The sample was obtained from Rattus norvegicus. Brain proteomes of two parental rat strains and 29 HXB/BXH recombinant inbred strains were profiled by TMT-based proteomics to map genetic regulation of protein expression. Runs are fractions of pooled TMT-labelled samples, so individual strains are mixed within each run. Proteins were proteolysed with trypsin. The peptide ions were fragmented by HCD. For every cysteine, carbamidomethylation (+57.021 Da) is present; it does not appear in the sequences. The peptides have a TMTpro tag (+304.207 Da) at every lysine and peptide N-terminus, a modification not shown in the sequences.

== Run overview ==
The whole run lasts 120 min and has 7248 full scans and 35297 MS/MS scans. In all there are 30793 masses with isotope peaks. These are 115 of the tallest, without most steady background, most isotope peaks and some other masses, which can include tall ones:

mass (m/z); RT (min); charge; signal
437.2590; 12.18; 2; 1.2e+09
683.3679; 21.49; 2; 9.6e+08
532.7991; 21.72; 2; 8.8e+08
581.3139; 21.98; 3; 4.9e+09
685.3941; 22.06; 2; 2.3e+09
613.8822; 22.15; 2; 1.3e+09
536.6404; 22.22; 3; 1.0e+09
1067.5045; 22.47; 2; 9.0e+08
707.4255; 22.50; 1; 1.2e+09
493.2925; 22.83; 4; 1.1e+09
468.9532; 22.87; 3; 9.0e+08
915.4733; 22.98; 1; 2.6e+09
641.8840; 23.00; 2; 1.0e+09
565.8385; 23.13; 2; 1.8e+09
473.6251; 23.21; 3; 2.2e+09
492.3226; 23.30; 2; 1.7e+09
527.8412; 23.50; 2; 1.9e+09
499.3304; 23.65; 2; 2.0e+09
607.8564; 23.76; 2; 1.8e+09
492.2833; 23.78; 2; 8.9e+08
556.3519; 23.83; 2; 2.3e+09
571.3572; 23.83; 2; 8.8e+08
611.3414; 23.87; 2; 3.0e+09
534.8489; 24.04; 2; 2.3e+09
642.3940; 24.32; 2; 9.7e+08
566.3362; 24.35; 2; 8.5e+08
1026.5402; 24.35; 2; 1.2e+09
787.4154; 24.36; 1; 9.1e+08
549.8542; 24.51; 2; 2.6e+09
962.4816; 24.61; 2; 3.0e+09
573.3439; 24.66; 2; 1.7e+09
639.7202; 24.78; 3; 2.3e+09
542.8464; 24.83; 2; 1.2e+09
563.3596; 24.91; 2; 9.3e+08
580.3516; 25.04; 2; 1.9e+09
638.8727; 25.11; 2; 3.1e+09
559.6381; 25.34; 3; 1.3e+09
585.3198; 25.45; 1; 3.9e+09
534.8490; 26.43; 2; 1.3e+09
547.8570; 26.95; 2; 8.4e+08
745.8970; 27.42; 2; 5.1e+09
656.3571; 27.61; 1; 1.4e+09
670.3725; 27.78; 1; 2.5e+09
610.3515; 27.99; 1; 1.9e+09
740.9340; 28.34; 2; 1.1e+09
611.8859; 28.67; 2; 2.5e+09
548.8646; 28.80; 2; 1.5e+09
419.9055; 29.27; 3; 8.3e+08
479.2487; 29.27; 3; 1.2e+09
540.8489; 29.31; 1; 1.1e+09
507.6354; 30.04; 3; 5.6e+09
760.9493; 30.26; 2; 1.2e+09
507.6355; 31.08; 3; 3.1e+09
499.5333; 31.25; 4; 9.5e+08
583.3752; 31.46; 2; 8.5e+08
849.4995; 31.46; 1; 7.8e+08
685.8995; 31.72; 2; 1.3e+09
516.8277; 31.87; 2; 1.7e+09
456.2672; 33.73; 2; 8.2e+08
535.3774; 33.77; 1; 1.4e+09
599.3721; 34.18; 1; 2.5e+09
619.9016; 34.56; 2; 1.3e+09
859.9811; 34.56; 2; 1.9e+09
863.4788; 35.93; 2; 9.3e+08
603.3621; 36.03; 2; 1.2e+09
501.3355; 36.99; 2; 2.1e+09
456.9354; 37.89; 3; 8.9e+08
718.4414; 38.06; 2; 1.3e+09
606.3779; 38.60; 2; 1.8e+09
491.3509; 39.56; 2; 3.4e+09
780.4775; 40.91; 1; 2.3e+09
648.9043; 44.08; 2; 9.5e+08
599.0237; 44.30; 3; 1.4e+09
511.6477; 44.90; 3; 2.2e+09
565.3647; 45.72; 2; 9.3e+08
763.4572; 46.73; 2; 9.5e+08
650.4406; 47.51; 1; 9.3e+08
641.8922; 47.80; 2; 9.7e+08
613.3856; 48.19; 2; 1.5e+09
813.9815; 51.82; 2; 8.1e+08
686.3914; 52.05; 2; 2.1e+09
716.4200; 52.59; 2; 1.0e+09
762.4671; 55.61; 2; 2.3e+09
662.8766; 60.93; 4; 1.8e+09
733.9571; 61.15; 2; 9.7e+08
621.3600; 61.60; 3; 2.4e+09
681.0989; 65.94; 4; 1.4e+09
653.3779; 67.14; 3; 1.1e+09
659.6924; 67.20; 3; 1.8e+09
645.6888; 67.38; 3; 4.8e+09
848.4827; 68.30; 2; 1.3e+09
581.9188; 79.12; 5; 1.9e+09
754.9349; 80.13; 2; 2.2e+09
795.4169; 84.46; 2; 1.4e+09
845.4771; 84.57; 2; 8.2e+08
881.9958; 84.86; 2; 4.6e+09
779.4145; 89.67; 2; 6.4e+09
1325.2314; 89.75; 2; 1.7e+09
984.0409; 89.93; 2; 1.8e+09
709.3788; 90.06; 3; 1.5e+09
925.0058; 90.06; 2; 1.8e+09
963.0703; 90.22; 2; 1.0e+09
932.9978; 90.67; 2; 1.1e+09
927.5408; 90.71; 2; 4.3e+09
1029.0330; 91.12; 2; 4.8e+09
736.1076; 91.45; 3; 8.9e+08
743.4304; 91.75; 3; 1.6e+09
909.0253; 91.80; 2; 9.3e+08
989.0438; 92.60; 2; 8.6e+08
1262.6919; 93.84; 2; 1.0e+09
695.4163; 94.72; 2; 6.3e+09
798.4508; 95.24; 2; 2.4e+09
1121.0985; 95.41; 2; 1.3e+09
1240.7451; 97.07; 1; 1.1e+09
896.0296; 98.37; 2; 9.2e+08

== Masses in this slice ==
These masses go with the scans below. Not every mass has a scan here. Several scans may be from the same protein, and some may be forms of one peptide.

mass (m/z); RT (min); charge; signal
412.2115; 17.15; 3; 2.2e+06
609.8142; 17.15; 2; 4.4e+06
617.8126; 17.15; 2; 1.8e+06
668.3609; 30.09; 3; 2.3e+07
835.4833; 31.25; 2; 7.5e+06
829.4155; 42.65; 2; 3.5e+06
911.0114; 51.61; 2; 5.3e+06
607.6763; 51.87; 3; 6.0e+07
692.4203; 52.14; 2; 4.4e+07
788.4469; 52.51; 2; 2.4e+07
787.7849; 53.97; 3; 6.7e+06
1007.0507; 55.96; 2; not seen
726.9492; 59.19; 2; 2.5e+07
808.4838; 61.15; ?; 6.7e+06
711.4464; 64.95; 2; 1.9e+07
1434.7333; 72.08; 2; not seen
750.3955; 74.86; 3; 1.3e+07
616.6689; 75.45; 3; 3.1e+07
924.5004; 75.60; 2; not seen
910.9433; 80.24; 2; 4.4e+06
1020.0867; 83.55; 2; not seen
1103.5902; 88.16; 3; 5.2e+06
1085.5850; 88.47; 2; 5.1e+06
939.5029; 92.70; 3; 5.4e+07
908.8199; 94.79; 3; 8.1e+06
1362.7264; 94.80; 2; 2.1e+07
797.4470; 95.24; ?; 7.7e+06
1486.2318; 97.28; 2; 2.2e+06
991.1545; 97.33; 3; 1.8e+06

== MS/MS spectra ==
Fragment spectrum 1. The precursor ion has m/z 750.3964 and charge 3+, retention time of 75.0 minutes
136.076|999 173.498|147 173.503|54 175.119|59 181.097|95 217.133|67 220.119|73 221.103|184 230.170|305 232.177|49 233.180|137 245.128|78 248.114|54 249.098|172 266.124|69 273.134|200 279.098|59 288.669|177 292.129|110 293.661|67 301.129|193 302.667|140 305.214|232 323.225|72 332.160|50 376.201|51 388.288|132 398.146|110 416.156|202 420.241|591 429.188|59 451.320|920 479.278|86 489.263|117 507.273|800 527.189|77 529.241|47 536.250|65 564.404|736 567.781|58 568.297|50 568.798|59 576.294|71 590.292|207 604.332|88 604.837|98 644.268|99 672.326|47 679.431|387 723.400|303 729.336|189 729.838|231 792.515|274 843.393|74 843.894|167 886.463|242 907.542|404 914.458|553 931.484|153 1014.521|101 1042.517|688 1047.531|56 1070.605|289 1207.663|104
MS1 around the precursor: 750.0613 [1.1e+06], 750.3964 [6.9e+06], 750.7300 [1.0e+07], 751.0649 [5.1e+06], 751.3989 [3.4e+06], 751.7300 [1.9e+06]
Rank 1: DSPFYQHYDLDLK (confidence 0.99)
Protein: Ribosomal protein S6 kinase (Rps6ka5, D3ZY17)
Assigned peaks:
* 451.320 = y1
* 564.404 = y2
* 679.431 = y3
* 792.515 = y4
* 907.542 = y5
* 1070.605 = y6
* 1207.663 = y7
* 420.241 = b1
* 507.273 = b2
* 604.332 = b3
* 914.458 = b5
* 1042.517 = b6
* 590.292 = b7++
* 729.336 = b9++
* 843.393 = b11++
* 489.263 = b2-H2O
* 479.278 = a2
* 886.463 = a5
* 1014.521 = a6
* 217.133 = PF-CO internal
* 245.128 = PF internal
* 266.124 = QH internal
* 273.134 = HY-CO internal
* 279.098 = YD internal
* 292.129 = YQ internal
* 301.129 = HY internal
* 332.160 = SPF internal
* 416.156 = HYD internal
* 429.188 = YQH internal
* 529.241 = HYDL internal
* 536.250 = PFYQ internal
* 136.076 = immonium Y
* 305.214 = whole tag
* 729.838 = b9++ iso1

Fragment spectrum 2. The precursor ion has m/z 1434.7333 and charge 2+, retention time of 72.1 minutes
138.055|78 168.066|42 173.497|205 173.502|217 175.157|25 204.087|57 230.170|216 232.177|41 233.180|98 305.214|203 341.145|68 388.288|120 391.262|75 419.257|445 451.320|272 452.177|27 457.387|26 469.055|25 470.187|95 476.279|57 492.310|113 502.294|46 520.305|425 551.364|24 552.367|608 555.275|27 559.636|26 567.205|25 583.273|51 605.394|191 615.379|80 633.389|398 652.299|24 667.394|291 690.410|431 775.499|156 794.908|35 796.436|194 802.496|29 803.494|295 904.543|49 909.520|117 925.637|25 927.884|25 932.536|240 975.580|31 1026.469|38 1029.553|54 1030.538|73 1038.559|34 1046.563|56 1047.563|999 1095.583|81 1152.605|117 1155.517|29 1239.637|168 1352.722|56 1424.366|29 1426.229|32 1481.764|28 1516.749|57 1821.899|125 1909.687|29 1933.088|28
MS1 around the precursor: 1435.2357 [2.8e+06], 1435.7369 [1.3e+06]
Rank 1: NTLGLEDPGGEEISGGELEDTK (confidence 0.99)
Protein: MIA SH3 domain ER export factor 3 (Mia3, A0ABK0LMS4)
Assigned peaks:
* 451.320 = y1
* 552.367 = y2
* 667.394 = y3
* 796.436 = y4
* 909.520 = y5
* 1038.559 = y6
* 1095.583 = y7
* 1152.605 = y8
* 1239.637 = y9
* 1352.722 = y10
* 1481.764 = y11
* 1821.899 = y15
* 419.257 = b1
* 520.305 = b2
* 633.389 = b3
* 690.410 = b4
* 803.494 = b5
* 932.536 = b6
* 1047.563 = b7
* 1516.749 = b12
* 502.294 = b2-H2O
* 615.379 = b3-H2O
* 1029.553 = b7-H2O
* 1030.538 = b7-NH3
* 391.262 = a1
* 492.310 = a2
* 605.394 = a3
* 775.499 = a5
* 904.543 = a6
* 1426.229 = parent-NH3++
* 341.145 = PGGE internal
* 470.187 = PGGEE internal
* 583.273 = PGGEEI internal
* 305.214 = whole tag

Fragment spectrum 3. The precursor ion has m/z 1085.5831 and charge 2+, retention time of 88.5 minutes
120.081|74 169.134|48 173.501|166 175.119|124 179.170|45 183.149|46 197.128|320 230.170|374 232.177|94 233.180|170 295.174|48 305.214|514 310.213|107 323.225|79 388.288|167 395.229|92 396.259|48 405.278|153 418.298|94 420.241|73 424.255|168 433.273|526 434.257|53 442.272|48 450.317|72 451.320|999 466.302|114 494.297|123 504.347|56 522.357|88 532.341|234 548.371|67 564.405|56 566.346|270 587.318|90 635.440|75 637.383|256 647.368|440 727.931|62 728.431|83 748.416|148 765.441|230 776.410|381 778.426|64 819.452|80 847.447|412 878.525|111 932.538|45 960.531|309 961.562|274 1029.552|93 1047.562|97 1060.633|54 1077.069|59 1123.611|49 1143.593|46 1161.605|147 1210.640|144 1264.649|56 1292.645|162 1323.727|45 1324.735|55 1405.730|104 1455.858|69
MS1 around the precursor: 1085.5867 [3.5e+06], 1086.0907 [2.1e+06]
Rank 1: QVDEALSNMIQADK (confidence 0.99)
Protein: Janus kinase and microtubule interacting protein 2 (Jakmip2, A0A0G2JT21)
Assigned peaks:
* 451.320 = y1
* 566.346 = y2
* 637.383 = y3
* 765.441 = y4
* 878.525 = y5
* 1123.611 = y7
* 1210.640 = y8
* 1323.727 = y9
* 433.273 = b1
* 532.341 = b2
* 647.368 = b3
* 776.410 = b4
* 847.447 = b5
* 960.531 = b6
* 1047.562 = b7
* 1161.605 = b8
* 1292.645 = b9
* 1405.730 = b10
* 748.416 = y4-NH3
* 1029.552 = b7-H2O
* 1143.593 = b8-H2O
* 405.278 = a1
* 504.347 = a2
* 819.452 = a5
* 932.538 = a6
* 1264.649 = a9
* 1077.069 = parent-NH3++
* 305.214 = whole tag
* 1324.735 = y9 iso1

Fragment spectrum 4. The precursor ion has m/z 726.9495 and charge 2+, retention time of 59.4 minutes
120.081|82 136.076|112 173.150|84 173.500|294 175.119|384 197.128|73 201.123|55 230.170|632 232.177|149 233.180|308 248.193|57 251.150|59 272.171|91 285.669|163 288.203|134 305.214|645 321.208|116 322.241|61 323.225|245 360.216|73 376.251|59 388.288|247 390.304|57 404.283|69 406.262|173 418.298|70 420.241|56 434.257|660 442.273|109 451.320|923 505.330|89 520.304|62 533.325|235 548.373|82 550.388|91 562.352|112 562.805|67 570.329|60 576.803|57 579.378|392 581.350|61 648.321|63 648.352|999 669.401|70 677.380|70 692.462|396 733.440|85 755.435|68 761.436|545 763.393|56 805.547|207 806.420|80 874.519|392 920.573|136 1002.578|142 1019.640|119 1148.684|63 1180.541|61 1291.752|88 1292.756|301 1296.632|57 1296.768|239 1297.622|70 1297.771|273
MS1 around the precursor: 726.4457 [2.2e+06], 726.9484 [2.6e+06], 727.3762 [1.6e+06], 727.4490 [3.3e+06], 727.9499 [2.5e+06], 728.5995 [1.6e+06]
Rank 1: EVDILQK (confidence 0.45) / EVDLLQK (confidence 0.45)
Protein: Phosphorylase b kinase gamma catalytic chain, skeletal muscle/heart isoform (Phkg1, P13286)
Assigned peaks for the leading candidate:
* 451.320 = y1
* 579.378 = y2
* 692.462 = y3
* 805.547 = y4
* 920.573 = y5
* 1019.640 = y6
* 434.257 = b1
* 533.325 = b2
* 648.352 = b3
* 761.436 = b4
* 874.519 = b5
* 1002.578 = b6
* 562.352 = y2-NH3
* 406.262 = a1
* 505.330 = a2
* 733.440 = a4
* 305.214 = whole tag

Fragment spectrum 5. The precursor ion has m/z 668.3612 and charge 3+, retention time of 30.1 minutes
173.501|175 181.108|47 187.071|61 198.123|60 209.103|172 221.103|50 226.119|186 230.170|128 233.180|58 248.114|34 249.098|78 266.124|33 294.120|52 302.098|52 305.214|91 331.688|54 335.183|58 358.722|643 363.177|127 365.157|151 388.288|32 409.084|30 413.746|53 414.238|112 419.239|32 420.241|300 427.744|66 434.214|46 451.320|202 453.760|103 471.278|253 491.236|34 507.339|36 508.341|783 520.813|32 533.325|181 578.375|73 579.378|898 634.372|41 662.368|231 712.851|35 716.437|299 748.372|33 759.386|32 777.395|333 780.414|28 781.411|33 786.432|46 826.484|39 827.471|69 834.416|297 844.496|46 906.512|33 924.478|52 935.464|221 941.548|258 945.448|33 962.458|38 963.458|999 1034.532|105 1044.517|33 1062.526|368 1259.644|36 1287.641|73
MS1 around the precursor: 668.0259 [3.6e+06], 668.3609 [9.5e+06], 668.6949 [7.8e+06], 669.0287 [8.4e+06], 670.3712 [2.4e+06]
Rank 1: DLEDGEVPQHAGK (confidence 0.99)
Protein: Brd3 protein (Brd3, A0A0G2K5C4)
Assigned peaks:
* 451.320 = y1
* 508.341 = y2
* 579.378 = y3
* 716.437 = y4
* 358.722 = y4++
* 844.496 = y5
* 941.548 = y6
* 471.278 = y6++
* 520.813 = y7++
* 420.241 = b1
* 533.325 = b2
* 662.368 = b3
* 777.395 = b4
* 834.416 = b5
* 963.458 = b6
* 1062.526 = b7
* 1287.641 = b9
* 712.851 = b10++
* 748.372 = b11++
* 827.471 = y5-NH3
* 414.238 = y5-NH3++
* 759.386 = b4-H2O
* 945.448 = b6-H2O
* 1044.517 = b7-H2O
* 634.372 = a3
* 935.464 = a6
* 1034.532 = a7
* 1259.644 = a9
* 181.108 = HA-CO internal
* 187.071 = GE internal
* 198.123 = PQ-CO internal
* 209.103 = HA internal
* 226.119 = PQ internal
* 266.124 = QH internal
* 302.098 = EDG internal
* 363.177 = PQH internal
* 434.214 = PQHA internal
* 491.236 = PQHAG internal
* 305.214 = whole tag

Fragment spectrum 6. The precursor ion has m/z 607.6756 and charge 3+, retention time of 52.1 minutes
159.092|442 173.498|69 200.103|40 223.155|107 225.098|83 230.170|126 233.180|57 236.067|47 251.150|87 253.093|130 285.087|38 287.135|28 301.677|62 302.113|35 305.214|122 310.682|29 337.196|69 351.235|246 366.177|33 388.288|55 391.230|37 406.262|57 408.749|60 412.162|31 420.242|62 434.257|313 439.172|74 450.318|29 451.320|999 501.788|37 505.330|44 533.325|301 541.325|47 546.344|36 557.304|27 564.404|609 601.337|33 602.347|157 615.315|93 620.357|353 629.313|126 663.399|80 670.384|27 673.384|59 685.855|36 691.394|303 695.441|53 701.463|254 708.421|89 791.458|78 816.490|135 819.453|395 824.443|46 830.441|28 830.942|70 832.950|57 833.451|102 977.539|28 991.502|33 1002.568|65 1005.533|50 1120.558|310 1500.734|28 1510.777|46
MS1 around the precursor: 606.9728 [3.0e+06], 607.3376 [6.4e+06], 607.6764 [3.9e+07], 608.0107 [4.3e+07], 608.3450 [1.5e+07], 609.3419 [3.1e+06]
Rank 1: EVSAQWDHLK (confidence 0.99)
Protein: Spectrin beta chain (LOC314251, A6HCB4)
Assigned peaks:
* 451.320 = y1
* 564.404 = y2
* 701.463 = y3
* 351.235 = y3++
* 816.490 = y4
* 408.749 = y4++
* 1002.568 = y5
* 501.788 = y5++
* 601.337 = y7++
* 434.257 = b1
* 533.325 = b2
* 620.357 = b3
* 691.394 = b4
* 819.453 = b5
* 1005.533 = b6
* 1120.558 = b7
* 629.313 = b8++
* 685.855 = b9++
* 557.304 = y6-NH3++
* 602.347 = b3-H2O
* 673.384 = b4-H2O
* 406.262 = a1
* 505.330 = a2
* 663.399 = a4
* 791.458 = a5
* 977.539 = a6
* 200.103 = AQ internal
* 223.155 = HL-CO internal
* 225.098 = DH-CO internal
* 251.150 = HL internal
* 253.093 = DH internal
* 287.135 = SAQ internal
* 302.113 = WD internal
* 366.177 = DHL internal
* 439.172 = WDH internal
* 159.092 = immonium W
* 305.214 = whole tag

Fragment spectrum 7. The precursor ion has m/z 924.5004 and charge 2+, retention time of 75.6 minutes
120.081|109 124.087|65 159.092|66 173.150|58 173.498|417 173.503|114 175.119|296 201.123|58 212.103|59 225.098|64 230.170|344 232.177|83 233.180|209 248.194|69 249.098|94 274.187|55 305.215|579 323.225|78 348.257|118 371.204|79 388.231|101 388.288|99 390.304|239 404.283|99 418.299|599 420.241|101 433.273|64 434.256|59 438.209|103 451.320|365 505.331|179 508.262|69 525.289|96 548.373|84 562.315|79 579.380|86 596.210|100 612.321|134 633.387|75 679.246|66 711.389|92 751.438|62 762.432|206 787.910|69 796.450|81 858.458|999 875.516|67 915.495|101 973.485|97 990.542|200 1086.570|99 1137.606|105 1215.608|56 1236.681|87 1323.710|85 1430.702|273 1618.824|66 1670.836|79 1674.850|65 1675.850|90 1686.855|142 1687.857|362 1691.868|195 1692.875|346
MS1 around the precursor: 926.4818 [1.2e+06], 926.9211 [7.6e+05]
Rank 1: LSQELDFVSHNVR (confidence 0.99)
Protein: Nucleobindin-1 (Nucb1, Q63083)
Assigned peaks:
* 175.119 = y1
* 274.187 = y2
* 388.231 = y3
* 525.289 = y4
* 612.321 = y5
* 711.389 = y6
* 858.458 = y7
* 973.485 = y8
* 1086.570 = y9
* 1215.608 = y10
* 1430.702 = y12
* 418.299 = b1
* 505.331 = b2
* 633.387 = b3
* 762.432 = b4
* 875.516 = b5
* 990.542 = b6
* 1137.606 = b7
* 1236.681 = b8
* 1323.710 = b9
* 787.910 = b11++
* 371.204 = y3-NH3
* 508.262 = y4-NH3
* 390.304 = a1
* 915.495 = parent-H2O++
* 225.098 = SH internal
* 438.209 = VSHN internal
* 120.081 = immonium F
* 305.215 = whole tag

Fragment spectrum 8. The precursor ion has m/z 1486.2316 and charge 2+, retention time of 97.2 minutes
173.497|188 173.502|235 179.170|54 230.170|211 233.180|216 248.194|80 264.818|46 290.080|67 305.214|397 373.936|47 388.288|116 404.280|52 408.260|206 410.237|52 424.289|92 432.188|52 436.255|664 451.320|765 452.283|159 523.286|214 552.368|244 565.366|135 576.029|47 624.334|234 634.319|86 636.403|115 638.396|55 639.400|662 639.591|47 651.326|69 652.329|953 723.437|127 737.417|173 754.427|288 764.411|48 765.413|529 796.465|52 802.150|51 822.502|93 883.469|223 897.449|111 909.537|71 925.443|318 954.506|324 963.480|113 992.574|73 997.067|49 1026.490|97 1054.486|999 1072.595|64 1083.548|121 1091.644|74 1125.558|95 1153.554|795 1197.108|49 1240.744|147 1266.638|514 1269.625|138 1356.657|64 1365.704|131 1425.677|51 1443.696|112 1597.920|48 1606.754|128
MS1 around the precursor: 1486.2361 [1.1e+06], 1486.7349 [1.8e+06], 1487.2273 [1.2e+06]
Rank 1: MSEICEVLVYSSWEAEDSTK (confidence 0.99)
Protein: NADH dehydrogenase [ubiquinone] 1 alpha subcomplex subunit 10, mitochondrial (Ndufa10, Q561S0)
Assigned peaks:
* 451.320 = y1
* 552.368 = y2
* 639.400 = y3
* 754.427 = y4
* 883.469 = y5
* 954.506 = y6
* 1083.548 = y7
* 1269.625 = y8
* 1356.657 = y9
* 1443.696 = y10
* 1606.754 = y11
* 436.255 = b1
* 523.286 = b2
* 652.329 = b3
* 765.413 = b4
* 925.443 = b5
* 1054.486 = b6
* 1153.554 = b7
* 1266.638 = b8
* 1365.704 = b9
* 1425.677 = y10-H2O
* 634.319 = b3-H2O
* 408.260 = a1
* 624.334 = a3
* 737.417 = a4
* 897.449 = a5
* 1026.490 = a6
* 1125.558 = a7
* 290.080 = CE internal
* 305.214 = whole tag

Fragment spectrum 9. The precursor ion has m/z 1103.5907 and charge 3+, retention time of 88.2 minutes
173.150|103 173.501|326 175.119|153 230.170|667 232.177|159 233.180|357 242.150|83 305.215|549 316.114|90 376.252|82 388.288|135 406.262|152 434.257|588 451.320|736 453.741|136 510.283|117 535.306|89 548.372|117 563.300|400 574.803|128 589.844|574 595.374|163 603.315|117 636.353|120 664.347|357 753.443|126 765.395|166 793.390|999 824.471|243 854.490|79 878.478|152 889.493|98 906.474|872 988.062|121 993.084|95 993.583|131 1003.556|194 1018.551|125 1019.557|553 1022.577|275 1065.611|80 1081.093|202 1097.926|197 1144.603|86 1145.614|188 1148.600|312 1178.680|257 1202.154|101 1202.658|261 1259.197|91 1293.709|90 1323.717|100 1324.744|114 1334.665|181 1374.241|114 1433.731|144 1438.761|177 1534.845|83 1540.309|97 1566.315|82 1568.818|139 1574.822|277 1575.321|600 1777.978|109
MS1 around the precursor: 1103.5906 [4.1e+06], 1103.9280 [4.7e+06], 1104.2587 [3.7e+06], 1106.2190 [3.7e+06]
Rank 1: EETEIIEGEVVEIQIDRPATGTGSK (confidence 0.99)
Protein: RuvB-like helicase (Ruvbl2, A0A8I6AAZ0)
Assigned peaks:
* 451.320 = y1
* 595.374 = y3
* 753.443 = y5
* 854.490 = y6
* 1022.577 = y8
* 1178.680 = y9
* 589.844 = y9++
* 1293.709 = y10
* 1534.845 = y12
* 824.471 = y13++
* 988.062 = y16++
* 1081.093 = y18++
* 1145.614 = y19++
* 1202.154 = y20++
* 434.257 = b1
* 563.300 = b2
* 664.347 = b3
* 793.390 = b4
* 906.474 = b5
* 1019.557 = b6
* 1148.600 = b7
* 1334.665 = b9
* 1433.731 = b10
* 406.262 = a1
* 535.306 = a2
* 636.353 = a3
* 765.395 = a4
* 878.478 = a5
* 1097.926 = parent-NH3+++
* 242.150 = IQ internal
* 316.114 = EGE internal
* 305.215 = whole tag
* 1202.658 = y20++ iso1

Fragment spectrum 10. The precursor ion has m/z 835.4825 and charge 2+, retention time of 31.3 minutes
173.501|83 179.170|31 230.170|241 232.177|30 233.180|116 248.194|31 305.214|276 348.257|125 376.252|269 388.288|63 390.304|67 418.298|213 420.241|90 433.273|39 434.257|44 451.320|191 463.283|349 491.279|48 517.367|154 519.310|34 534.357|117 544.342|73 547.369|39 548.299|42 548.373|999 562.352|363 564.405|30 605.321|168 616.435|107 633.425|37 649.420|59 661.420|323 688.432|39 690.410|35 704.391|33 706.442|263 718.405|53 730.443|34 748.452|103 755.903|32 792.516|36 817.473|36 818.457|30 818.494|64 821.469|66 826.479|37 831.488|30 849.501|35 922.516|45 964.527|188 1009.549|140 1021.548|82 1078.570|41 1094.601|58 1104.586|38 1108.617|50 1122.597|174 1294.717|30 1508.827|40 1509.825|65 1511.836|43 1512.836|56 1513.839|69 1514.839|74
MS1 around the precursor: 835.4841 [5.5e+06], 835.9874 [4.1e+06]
Rank 1: ASVVSTDGTPK (confidence 0.99)
Protein: Signal-induced proliferation-associated 1-like protein 1 (Sipa1l1, O35412)
Assigned peaks:
* 451.320 = y1
* 548.373 = y2
* 649.420 = y3
* 706.442 = y4
* 821.469 = y5
* 922.516 = y6
* 1009.549 = y7
* 1108.617 = y8
* 1294.717 = y10
* 376.252 = b1
* 463.283 = b2
* 562.352 = b3
* 661.420 = b4
* 748.452 = b5
* 849.501 = b6
* 964.527 = b7
* 1021.548 = b8
* 1122.597 = b9
* 688.432 = y4-H2O
* 544.342 = b3-H2O
* 730.443 = b5-H2O
* 831.488 = b6-H2O
* 1104.586 = b9-H2O
* 348.257 = a1
* 534.357 = a3
* 633.425 = a4
* 1094.601 = a9
* 826.479 = parent-H2O++
* 305.214 = whole tag

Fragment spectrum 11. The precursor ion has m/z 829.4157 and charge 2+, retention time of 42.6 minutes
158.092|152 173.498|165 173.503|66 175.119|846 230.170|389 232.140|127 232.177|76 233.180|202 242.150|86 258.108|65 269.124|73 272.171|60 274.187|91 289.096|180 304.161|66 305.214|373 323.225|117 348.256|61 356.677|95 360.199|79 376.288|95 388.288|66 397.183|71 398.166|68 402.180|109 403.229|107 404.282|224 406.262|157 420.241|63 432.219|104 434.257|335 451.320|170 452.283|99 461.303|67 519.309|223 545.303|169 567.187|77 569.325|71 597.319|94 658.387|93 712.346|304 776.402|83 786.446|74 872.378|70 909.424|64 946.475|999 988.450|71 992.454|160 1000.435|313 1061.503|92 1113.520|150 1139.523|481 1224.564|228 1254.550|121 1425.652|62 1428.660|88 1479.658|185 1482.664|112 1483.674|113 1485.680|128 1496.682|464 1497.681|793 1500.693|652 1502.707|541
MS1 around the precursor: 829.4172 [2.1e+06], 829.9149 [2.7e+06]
Rank 1: EYDCQILQER (confidence 0.99)
Protein: Janus kinase and microtubule interacting protein 2 (Jakmip2, A0A0G2JT21)
Assigned peaks:
* 175.119 = y1
* 304.161 = y2
* 432.219 = y3
* 545.303 = y4
* 658.387 = y5
* 786.446 = y6
* 946.475 = y7
* 1061.503 = y8
* 1224.564 = y9
* 434.257 = b1
* 597.319 = b2
* 712.346 = b3
* 872.378 = b4
* 1000.435 = b5
* 1113.520 = b6
* 158.092 = y1-NH3
* 406.262 = a1
* 569.325 = a2
* 402.180 = CQI internal
* 567.187 = YDCQ internal
* 305.214 = whole tag

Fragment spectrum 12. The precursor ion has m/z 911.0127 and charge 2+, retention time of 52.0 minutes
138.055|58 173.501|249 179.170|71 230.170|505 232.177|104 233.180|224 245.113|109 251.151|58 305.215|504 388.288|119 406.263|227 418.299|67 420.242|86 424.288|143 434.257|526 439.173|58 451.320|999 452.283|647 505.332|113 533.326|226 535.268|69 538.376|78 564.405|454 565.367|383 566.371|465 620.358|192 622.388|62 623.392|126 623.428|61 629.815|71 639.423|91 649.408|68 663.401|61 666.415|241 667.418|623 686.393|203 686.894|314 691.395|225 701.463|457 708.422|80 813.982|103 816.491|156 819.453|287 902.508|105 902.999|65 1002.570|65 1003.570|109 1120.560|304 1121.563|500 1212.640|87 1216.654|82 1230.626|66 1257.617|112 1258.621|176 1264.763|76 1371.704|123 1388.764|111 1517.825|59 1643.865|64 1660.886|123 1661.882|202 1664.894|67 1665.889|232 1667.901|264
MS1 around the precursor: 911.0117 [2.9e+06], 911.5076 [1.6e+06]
The same neutral mass as scan 6, at another charge and at about the same time. Recurring here: scan 6's b4, b5, b7, y1, y2, y3, y4 and y5.
Rank 1: EVSAQWDHLK (confidence 0.99)
Protein: Spectrin beta chain (LOC314251, A6HCB4)
Assigned peaks:
* 451.320 = y1
* 564.405 = y2
* 701.463 = y3
* 816.491 = y4
* 1002.570 = y5
* 434.257 = b1
* 533.326 = b2
* 620.358 = b3
* 691.395 = b4
* 819.453 = b5
* 1120.560 = b7
* 1257.617 = b8
* 406.263 = a1
* 505.332 = a2
* 663.401 = a4
* 439.173 = WDH internal
* 305.215 = whole tag

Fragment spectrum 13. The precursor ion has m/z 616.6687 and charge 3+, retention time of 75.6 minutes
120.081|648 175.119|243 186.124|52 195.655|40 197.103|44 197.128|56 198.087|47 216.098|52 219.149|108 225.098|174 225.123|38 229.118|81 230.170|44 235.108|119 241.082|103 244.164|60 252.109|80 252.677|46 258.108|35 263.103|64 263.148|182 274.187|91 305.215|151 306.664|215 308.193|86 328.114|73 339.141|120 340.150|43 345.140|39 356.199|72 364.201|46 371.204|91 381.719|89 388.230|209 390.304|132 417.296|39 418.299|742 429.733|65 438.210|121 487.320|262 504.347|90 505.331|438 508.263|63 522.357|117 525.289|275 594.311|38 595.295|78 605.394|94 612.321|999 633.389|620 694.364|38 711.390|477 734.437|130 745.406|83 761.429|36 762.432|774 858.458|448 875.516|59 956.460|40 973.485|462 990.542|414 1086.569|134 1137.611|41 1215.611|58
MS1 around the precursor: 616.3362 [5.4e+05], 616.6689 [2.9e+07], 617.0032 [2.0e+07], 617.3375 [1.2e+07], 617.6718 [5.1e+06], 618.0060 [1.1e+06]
Same neutral mass as scan 7, at another charge and at about the same time. Shared peaks include scan 7's y3, y4, y5, y6, y7, y8, y9 and y10.
Rank 1: LSQELDFVSHNVR (confidence 0.99)
Protein: Nucleobindin-1 (Nucb1, Q63083)
Assigned peaks:
* 175.119 = y1
* 274.187 = y2
* 388.230 = y3
* 525.289 = y4
* 263.148 = y4++
* 612.321 = y5
* 306.664 = y5++
* 711.390 = y6
* 356.199 = y6++
* 858.458 = y7
* 429.733 = y7++
* 973.485 = y8
* 1086.569 = y9
* 1215.611 = y10
* 418.299 = b1
* 505.331 = b2
* 633.389 = b3
* 762.432 = b4
* 875.516 = b5
* 990.542 = b6
* 1137.611 = b7
* 371.204 = y3-NH3
* 508.263 = y4-NH3
* 594.311 = y5-H2O
* 595.295 = y5-NH3
* 694.364 = y6-NH3
* 956.460 = y8-NH3
* 487.320 = b2-H2O
* 745.406 = b4-NH3
* 390.304 = a1
* 605.394 = a3
* 734.437 = a4
* 197.103 = SH-CO internal
* 198.087 = SQ-H2O internal
* 216.098 = SQ internal
* 225.098 = SH internal
* 229.118 = LD internal
* 235.108 = DF-CO internal
* 252.109 = HN internal
* 258.108 = QE internal
* 263.103 = DF internal
* 339.141 = SHN internal
* 345.140 = SQE internal
* 438.210 = VSHN internal
* 120.081 = immonium F
* 305.215 = whole tag

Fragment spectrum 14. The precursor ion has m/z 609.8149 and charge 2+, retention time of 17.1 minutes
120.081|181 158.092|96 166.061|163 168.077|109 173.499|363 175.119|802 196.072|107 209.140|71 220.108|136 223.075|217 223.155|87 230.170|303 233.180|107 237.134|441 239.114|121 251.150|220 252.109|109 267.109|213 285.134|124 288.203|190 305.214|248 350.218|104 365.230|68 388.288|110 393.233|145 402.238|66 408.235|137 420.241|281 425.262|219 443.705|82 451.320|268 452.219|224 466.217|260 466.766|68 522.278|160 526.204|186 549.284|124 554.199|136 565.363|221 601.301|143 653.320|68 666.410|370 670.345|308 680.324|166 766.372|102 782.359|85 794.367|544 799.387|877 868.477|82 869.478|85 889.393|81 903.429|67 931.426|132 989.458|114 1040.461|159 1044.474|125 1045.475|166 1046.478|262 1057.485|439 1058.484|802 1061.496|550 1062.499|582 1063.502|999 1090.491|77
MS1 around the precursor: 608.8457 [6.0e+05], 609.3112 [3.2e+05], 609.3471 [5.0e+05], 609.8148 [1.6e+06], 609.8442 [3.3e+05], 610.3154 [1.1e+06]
Rank 1: DEMNHLR (confidence 0.99)
Protein: Choline/ethanolamine kinase (Chkb, O54783)
Assigned peaks:
* 175.119 = y1
* 288.203 = y2
* 425.262 = y3
* 670.345 = y5
* 799.387 = y6
* 420.241 = b1
* 549.284 = b2
* 680.324 = b3
* 794.367 = b4
* 931.426 = b5
* 466.217 = b5++
* 158.092 = y1-NH3
* 408.235 = y3-NH3
* 522.278 = y4-NH3
* 653.320 = y5-NH3
* 782.359 = y6-NH3
* 766.372 = a4
* 903.429 = a5
* 601.301 = parent-NH3++
* 305.214 = whole tag

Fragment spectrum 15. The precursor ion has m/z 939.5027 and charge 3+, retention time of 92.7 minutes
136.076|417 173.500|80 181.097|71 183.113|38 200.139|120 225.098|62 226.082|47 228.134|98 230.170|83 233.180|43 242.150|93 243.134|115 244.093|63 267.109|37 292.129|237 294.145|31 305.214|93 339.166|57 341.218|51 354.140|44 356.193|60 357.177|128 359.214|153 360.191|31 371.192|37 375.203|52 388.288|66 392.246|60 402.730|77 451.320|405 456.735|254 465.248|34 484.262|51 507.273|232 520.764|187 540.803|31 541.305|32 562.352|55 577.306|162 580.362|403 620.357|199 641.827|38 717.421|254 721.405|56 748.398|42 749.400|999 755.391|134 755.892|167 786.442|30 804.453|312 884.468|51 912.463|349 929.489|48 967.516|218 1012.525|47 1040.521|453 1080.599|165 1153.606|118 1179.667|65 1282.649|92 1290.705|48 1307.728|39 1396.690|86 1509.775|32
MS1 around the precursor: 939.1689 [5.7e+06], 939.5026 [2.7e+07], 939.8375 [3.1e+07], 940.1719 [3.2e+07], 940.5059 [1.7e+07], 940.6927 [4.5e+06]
Rank 1: SDLEYQLENIQVLYSHEK (confidence 0.99)
Protein: Citron rho-interacting kinase (Cit, E9PSL7)
Assigned peaks:
* 451.320 = y1
* 580.362 = y2
* 717.421 = y3
* 359.214 = y3++
* 804.453 = y4
* 402.730 = y4++
* 967.516 = y5
* 484.262 = y5++
* 1080.599 = y6
* 540.803 = y6++
* 1179.667 = y7
* 1307.728 = y8
* 392.246 = b1
* 507.273 = b2
* 620.357 = b3
* 749.400 = b4
* 912.463 = b5
* 1040.521 = b6
* 1153.606 = b7
* 1282.649 = b8
* 1396.690 = b9
* 1509.775 = b10
* 562.352 = y2-H2O
* 786.442 = y4-H2O
* 1290.705 = y8-NH3
* 721.405 = a4
* 884.468 = a5
* 1012.525 = a6
* 200.139 = NI-CO internal
* 225.098 = SH internal
* 226.082 = EN-H2O internal
* 228.134 = NI internal
* 242.150 = QL internal
* 243.134 = LE internal
* 244.093 = EN internal
* 267.109 = HE internal
* 292.129 = YQ internal
* 339.166 = LEN-H2O internal
* 341.218 = IQV internal
* 354.140 = SHE internal
* 356.193 = NIQ internal
* 357.177 = LEN internal
* 371.192 = QLE internal
* 136.076 = immonium Y
* 305.214 = whole tag
* 541.305 = y6++ iso1

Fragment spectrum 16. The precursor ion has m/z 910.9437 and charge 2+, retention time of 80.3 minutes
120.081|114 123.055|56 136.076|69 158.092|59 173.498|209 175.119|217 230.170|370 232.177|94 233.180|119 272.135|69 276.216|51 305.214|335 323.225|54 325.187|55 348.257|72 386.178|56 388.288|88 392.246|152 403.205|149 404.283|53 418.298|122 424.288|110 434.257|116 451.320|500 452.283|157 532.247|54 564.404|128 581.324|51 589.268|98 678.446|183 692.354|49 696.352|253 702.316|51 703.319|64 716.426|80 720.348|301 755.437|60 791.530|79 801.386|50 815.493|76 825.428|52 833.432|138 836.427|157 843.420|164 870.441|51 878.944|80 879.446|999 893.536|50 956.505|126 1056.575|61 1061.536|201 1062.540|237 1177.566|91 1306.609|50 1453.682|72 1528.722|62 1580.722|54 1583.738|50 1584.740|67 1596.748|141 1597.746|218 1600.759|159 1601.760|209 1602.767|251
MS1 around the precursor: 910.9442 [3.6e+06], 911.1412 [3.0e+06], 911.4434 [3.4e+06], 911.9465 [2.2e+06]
Rank 1: FEDFLVSM(ox)ENNR (confidence 0.99)
Protein: Spectrin beta chain (LOC314251, A6HCB4)
Assigned peaks:
* 175.119 = y1
* 403.205 = y3
* 532.247 = y4
* 452.283 = b1
* 581.324 = b2
* 696.352 = b3
* 843.420 = b4
* 956.505 = b5
* 158.092 = y1-NH3
* 272.135 = y2-NH3
* 386.178 = y3-NH3
* 702.316 = y6-CH4SO
* 801.386 = y7-CH4SO
* 1061.536 = y9-CH4SO
* 424.288 = a1
* 878.944 = parent-CH4SO++
* 120.081 = immonium F
* 305.214 = whole tag
* 1062.540 = y9-CH4SO iso1

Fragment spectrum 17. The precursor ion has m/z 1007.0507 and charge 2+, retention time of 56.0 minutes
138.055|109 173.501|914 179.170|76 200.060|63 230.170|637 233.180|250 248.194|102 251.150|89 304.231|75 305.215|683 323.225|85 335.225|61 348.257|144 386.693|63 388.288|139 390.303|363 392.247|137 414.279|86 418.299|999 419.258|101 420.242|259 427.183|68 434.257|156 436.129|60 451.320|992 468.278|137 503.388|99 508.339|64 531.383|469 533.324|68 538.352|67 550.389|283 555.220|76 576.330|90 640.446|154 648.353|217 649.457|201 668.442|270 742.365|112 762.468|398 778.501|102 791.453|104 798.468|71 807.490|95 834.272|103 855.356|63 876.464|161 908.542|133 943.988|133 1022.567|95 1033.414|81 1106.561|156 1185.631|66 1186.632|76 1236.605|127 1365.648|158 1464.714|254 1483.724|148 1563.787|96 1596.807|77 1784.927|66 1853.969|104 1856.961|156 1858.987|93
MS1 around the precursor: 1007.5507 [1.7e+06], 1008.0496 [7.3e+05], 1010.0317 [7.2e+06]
Rank 1: LIHCYDEEVVK (confidence 0.99)
Protein: C-Jun-amino-terminal kinase-interacting protein 3 (Mapk8ip3, E9PSK7)
Assigned peaks:
* 451.320 = y1
* 550.389 = y2
* 649.457 = y3
* 778.501 = y4
* 1022.567 = y6
* 1185.631 = y7
* 418.299 = b1
* 531.383 = b2
* 668.442 = b3
* 1106.561 = b6
* 1464.714 = y9-H2O
* 390.303 = a1
* 503.388 = a2
* 640.446 = a3
* 305.215 = whole tag
* 1186.632 = y7 iso1

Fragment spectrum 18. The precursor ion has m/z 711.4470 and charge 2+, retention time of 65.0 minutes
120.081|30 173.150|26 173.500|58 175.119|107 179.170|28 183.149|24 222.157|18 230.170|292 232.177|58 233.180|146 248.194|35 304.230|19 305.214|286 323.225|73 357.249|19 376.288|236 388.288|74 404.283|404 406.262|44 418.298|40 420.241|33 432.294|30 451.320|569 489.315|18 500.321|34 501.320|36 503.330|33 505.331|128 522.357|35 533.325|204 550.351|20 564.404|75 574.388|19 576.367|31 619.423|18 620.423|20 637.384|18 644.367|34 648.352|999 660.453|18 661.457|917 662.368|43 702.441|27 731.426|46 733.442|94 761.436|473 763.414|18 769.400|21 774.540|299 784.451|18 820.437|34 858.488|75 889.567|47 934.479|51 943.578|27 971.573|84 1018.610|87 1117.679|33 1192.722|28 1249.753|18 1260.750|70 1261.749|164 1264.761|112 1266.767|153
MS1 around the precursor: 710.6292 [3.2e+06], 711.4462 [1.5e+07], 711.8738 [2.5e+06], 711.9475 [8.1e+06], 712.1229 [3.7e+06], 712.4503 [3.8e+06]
Rank 1: VEDLPLK (confidence 0.99)
Protein: Pericentriolar material 1 (Pcm1, A0A8I5ZUW5)
Assigned peaks:
* 451.320 = y1
* 564.404 = y2
* 661.457 = y3
* 774.540 = y4
* 889.567 = y5
* 1018.610 = y6
* 404.283 = b1
* 533.325 = b2
* 648.352 = b3
* 761.436 = b4
* 858.488 = b5
* 971.573 = b6
* 376.288 = a1
* 505.331 = a2
* 733.442 = a4
* 943.578 = a6
* 702.441 = parent-H2O++
* 305.214 = whole tag

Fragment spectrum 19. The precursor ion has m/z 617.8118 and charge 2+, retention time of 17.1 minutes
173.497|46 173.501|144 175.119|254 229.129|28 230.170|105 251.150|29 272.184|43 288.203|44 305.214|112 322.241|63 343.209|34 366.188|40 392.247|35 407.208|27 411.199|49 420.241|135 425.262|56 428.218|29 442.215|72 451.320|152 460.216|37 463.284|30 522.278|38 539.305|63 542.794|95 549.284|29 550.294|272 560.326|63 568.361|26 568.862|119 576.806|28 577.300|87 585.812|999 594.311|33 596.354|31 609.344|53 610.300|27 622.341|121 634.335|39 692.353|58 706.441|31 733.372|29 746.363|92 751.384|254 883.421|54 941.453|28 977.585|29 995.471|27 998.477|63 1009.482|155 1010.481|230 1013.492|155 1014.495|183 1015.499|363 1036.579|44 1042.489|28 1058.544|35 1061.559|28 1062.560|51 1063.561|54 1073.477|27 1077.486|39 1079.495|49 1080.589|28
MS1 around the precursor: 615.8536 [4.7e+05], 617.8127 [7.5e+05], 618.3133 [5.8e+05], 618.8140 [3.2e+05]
Relative to scan 14, this peptide measures about 15.99 Da heavier. Shared peaks include that scan's b1, b2, y1, y2 and y3.
Rank 1: DEM(ox)NHLR (confidence 0.90)
Protein: Choline/ethanolamine kinase (Chkb, O54783)
Assigned peaks:
* 175.119 = y1
* 288.203 = y2
* 425.262 = y3
* 539.305 = y4
* 420.241 = b1
* 549.284 = b2
* 522.278 = y4-NH3
* 622.341 = y5-CH4SO
* 751.384 = y6-CH4SO
* 746.363 = b4-CH4SO
* 883.421 = b5-CH4SO
* 1042.489 = b6-H2O
* 392.247 = a1
* 585.812 = parent-CH4SO++
* 305.214 = whole tag

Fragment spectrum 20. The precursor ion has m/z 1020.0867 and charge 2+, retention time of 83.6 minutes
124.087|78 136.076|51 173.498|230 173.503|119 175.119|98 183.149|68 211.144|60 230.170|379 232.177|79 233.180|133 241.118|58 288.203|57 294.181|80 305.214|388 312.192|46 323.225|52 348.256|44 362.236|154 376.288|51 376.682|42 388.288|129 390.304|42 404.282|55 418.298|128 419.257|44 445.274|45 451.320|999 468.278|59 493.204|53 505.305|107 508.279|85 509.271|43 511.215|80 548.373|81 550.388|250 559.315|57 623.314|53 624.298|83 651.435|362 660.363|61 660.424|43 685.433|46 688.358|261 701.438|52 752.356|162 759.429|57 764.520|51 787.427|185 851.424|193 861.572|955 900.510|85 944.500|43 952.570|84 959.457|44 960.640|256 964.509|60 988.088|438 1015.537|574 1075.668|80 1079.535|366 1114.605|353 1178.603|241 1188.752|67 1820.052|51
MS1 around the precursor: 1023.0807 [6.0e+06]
Rank 1: GM(ox)NEVLDVPLTVK (confidence 0.99)
Protein: tRNA-dihydrouridine(47) synthase [NAD(P)(+)]-like (Dus3l, Q3KRC5)
Assigned peaks:
* 451.320 = y1
* 550.388 = y2
* 651.435 = y3
* 764.520 = y4
* 861.572 = y5
* 960.640 = y6
* 1075.668 = y7
* 1188.752 = y8
* 362.236 = b1
* 509.271 = b2
* 623.314 = b3
* 752.356 = b4
* 851.424 = b5
* 964.509 = b6
* 1079.535 = b7
* 1178.603 = b8
* 445.274 = b2-CH4SO
* 559.315 = b3-CH4SO
* 688.358 = b4-CH4SO
* 787.427 = b5-CH4SO
* 900.510 = b6-CH4SO
* 1015.537 = b7-CH4SO
* 1114.605 = b8-CH4SO
* 988.088 = parent-CH4SO++
* 183.149 = PL-CO internal
* 211.144 = PL internal
* 294.181 = PLT-H2O internal
* 312.192 = PLT internal
* 305.214 = whole tag

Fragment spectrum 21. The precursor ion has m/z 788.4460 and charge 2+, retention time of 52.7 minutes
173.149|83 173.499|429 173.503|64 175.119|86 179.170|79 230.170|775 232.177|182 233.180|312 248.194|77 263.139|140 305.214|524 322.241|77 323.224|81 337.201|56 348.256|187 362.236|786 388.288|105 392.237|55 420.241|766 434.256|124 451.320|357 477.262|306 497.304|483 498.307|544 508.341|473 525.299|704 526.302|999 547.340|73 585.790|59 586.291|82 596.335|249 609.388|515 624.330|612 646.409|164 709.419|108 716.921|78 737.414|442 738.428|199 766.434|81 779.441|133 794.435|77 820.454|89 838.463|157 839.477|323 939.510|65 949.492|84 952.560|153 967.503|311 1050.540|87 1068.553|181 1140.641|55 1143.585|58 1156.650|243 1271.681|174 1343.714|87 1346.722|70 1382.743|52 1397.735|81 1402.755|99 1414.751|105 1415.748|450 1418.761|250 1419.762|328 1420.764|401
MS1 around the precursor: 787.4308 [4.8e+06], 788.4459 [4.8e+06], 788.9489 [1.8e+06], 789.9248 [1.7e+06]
Rank 1: DGFLTETGK (confidence 0.99)
Protein: Zinc finger ZZ-type and EF-hand domain containing 1 (Zzef1, D3ZG78)
Assigned peaks:
* 451.320 = y1
* 508.341 = y2
* 609.388 = y3
* 738.428 = y4
* 839.477 = y5
* 952.560 = y6
* 1156.650 = y8
* 420.241 = b1
* 477.262 = b2
* 624.330 = b3
* 737.414 = b4
* 838.463 = b5
* 967.503 = b6
* 1068.553 = b7
* 820.454 = b5-H2O
* 949.492 = b6-H2O
* 1050.540 = b7-H2O
* 596.335 = a3
* 709.419 = a4
* 939.510 = a6
* 779.441 = parent-H2O++
* 305.214 = whole tag

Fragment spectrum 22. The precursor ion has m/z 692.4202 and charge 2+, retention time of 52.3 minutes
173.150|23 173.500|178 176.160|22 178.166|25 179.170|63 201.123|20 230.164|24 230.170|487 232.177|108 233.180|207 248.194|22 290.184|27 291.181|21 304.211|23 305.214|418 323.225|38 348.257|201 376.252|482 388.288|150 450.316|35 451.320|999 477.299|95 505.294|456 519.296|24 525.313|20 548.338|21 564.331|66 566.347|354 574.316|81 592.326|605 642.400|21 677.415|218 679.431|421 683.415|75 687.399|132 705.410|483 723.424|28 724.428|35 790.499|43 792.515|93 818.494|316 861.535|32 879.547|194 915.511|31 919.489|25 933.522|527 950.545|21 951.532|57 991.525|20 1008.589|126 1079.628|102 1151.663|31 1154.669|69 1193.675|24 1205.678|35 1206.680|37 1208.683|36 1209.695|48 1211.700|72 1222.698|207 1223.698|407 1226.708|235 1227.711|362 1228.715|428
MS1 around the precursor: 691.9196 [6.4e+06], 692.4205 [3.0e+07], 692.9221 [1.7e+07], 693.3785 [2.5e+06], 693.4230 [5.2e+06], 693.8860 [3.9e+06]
Rank 1: AESILDK (confidence 0.99)
Protein: Ataxin 2-like (Atxn2l, A0A0G2JYE0)
Assigned peaks:
* 451.320 = y1
* 566.347 = y2
* 679.431 = y3
* 792.515 = y4
* 879.547 = y5
* 1008.589 = y6
* 376.252 = b1
* 505.294 = b2
* 592.326 = b3
* 705.410 = b4
* 818.494 = b5
* 933.522 = b6
* 548.338 = y2-H2O
* 861.535 = y5-H2O
* 574.316 = b3-H2O
* 687.399 = b4-H2O
* 915.511 = b6-H2O
* 348.257 = a1
* 477.299 = a2
* 564.331 = a3
* 677.415 = a4
* 790.499 = a5
* 683.415 = parent-H2O++
* 201.123 = SI internal
* 305.214 = whole tag

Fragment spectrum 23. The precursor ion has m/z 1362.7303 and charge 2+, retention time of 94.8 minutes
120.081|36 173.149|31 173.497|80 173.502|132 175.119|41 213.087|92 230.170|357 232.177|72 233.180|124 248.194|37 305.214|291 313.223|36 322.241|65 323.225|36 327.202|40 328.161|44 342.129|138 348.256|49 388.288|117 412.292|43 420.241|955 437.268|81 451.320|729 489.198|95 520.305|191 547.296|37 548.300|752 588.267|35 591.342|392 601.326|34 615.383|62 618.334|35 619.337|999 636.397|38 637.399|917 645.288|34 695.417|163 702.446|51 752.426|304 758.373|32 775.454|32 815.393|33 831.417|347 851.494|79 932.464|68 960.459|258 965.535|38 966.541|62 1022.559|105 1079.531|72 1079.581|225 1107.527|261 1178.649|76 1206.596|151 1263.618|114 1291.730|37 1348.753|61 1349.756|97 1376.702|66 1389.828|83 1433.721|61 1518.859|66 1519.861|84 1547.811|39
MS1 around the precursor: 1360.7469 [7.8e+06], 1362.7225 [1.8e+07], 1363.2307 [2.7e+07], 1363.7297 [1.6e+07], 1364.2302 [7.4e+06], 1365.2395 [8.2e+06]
Rank 1: DQAPDEFVGLGLVGGNVDWK (confidence 0.99)
Protein: Brefeldin A-inhibited guanine nucleotide-exchange protein 1 (Arfgef1, D4A631)
Assigned peaks:
* 451.320 = y1
* 637.399 = y2
* 752.426 = y3
* 851.494 = y4
* 965.535 = y5
* 1022.559 = y6
* 1079.581 = y7
* 1178.649 = y8
* 1291.730 = y9
* 1348.753 = y10
* 1518.859 = y12
* 420.241 = b1
* 548.300 = b2
* 619.337 = b3
* 831.417 = b5
* 960.459 = b6
* 1107.527 = b7
* 1206.596 = b8
* 1263.618 = b9
* 1376.702 = b10
* 1433.721 = b11
* 601.326 = b3-H2O
* 520.305 = a2
* 591.342 = a3
* 932.464 = a6
* 1079.531 = a7
* 213.087 = PD internal
* 327.202 = VGLG internal
* 328.161 = VGGN internal
* 342.129 = PDE internal
* 489.198 = PDEF internal
* 588.267 = PDEFV internal
* 645.288 = PDEFVG internal
* 120.081 = immonium F
* 305.214 = whole tag
* 1349.756 = y10 iso1
* 1519.861 = y12 iso1

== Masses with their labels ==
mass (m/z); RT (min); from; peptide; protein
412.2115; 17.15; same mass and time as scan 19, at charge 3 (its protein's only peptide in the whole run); DEM(ox)NHLR; Chkb (rests on one peptide)
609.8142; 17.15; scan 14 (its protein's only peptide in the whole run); DEMNHLR; Chkb (rests on one peptide)
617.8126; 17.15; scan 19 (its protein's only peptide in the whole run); DEM(ox)NHLR; Chkb (rests on one peptide)
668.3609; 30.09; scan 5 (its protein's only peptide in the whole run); DLEDGEVPQHAGK; Brd3 (rests on one peptide)
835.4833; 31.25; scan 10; ASVVSTDGTPK; Sipa1l1
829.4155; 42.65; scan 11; EYDCQILQER; Jakmip2
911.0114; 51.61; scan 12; EVSAQWDHLK; Spectrin beta chain (A6HCB4)
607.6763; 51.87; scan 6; EVSAQWDHLK; Spectrin beta chain (A6HCB4)
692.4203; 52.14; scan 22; AESILDK; Atxn2l
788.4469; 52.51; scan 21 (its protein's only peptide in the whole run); DGFLTETGK; Zzef1 (rests on one peptide)
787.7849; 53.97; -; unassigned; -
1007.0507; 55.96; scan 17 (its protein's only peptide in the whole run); LIHCYDEEVVK; Mapk8ip3 (rests on one peptide)
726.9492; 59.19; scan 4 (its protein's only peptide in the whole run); EVDILQK (I or L uncertain); Phkg1 (rests on one peptide)
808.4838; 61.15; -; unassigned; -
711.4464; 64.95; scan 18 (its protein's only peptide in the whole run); VEDLPLK; Pcm1 (rests on one peptide)
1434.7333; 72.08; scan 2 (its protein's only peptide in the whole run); NTLGLEDPGGEEISGGELEDTK; Mia3 (rests on one peptide)
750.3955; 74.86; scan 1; DSPFYQHYDLDLK; Rps6ka5
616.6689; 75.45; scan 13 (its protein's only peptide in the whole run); LSQELDFVSHNVR; Nucb1 (rests on one peptide)
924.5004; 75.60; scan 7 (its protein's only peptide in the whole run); LSQELDFVSHNVR; Nucb1 (rests on one peptide)
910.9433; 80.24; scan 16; FEDFLVSM(ox)ENNR; Spectrin beta chain (A6HCB4)
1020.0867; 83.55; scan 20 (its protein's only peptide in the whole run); GM(ox)NEVLDVPLTVK; Dus3l (rests on one peptide)
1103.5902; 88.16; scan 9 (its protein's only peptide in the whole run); EETEIIEGEVVEIQIDRPATGTGSK; Ruvbl2 (rests on one peptide)
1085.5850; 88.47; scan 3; QVDEALSNMIQADK; Jakmip2
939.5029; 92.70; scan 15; SDLEYQLENIQVLYSHEK; Cit
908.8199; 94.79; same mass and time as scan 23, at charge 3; DQAPDEFVGLGLVGGNVDWK; Arfgef1
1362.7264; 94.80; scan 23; DQAPDEFVGLGLVGGNVDWK; Arfgef1
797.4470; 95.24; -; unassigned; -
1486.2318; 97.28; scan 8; MSEICEVLVYSSWEAEDSTK; Ndufa10
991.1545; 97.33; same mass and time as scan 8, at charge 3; MSEICEVLVYSSWEAEDSTK; Ndufa10

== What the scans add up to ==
- Scans 3 and 11: 2 peptides of Janus kinase and microtubule interacting protein 2 (Jakmip2, A0A0G2JT21). These scans cover residues 165-178 and 764-773 of its 857 residues.
- Scans 6, 12 and 16: 2 peptides of Spectrin beta chain (LOC314251, A6HCB4). These scans cover residues 720-729 and 1210-1221 of its 2347 residues.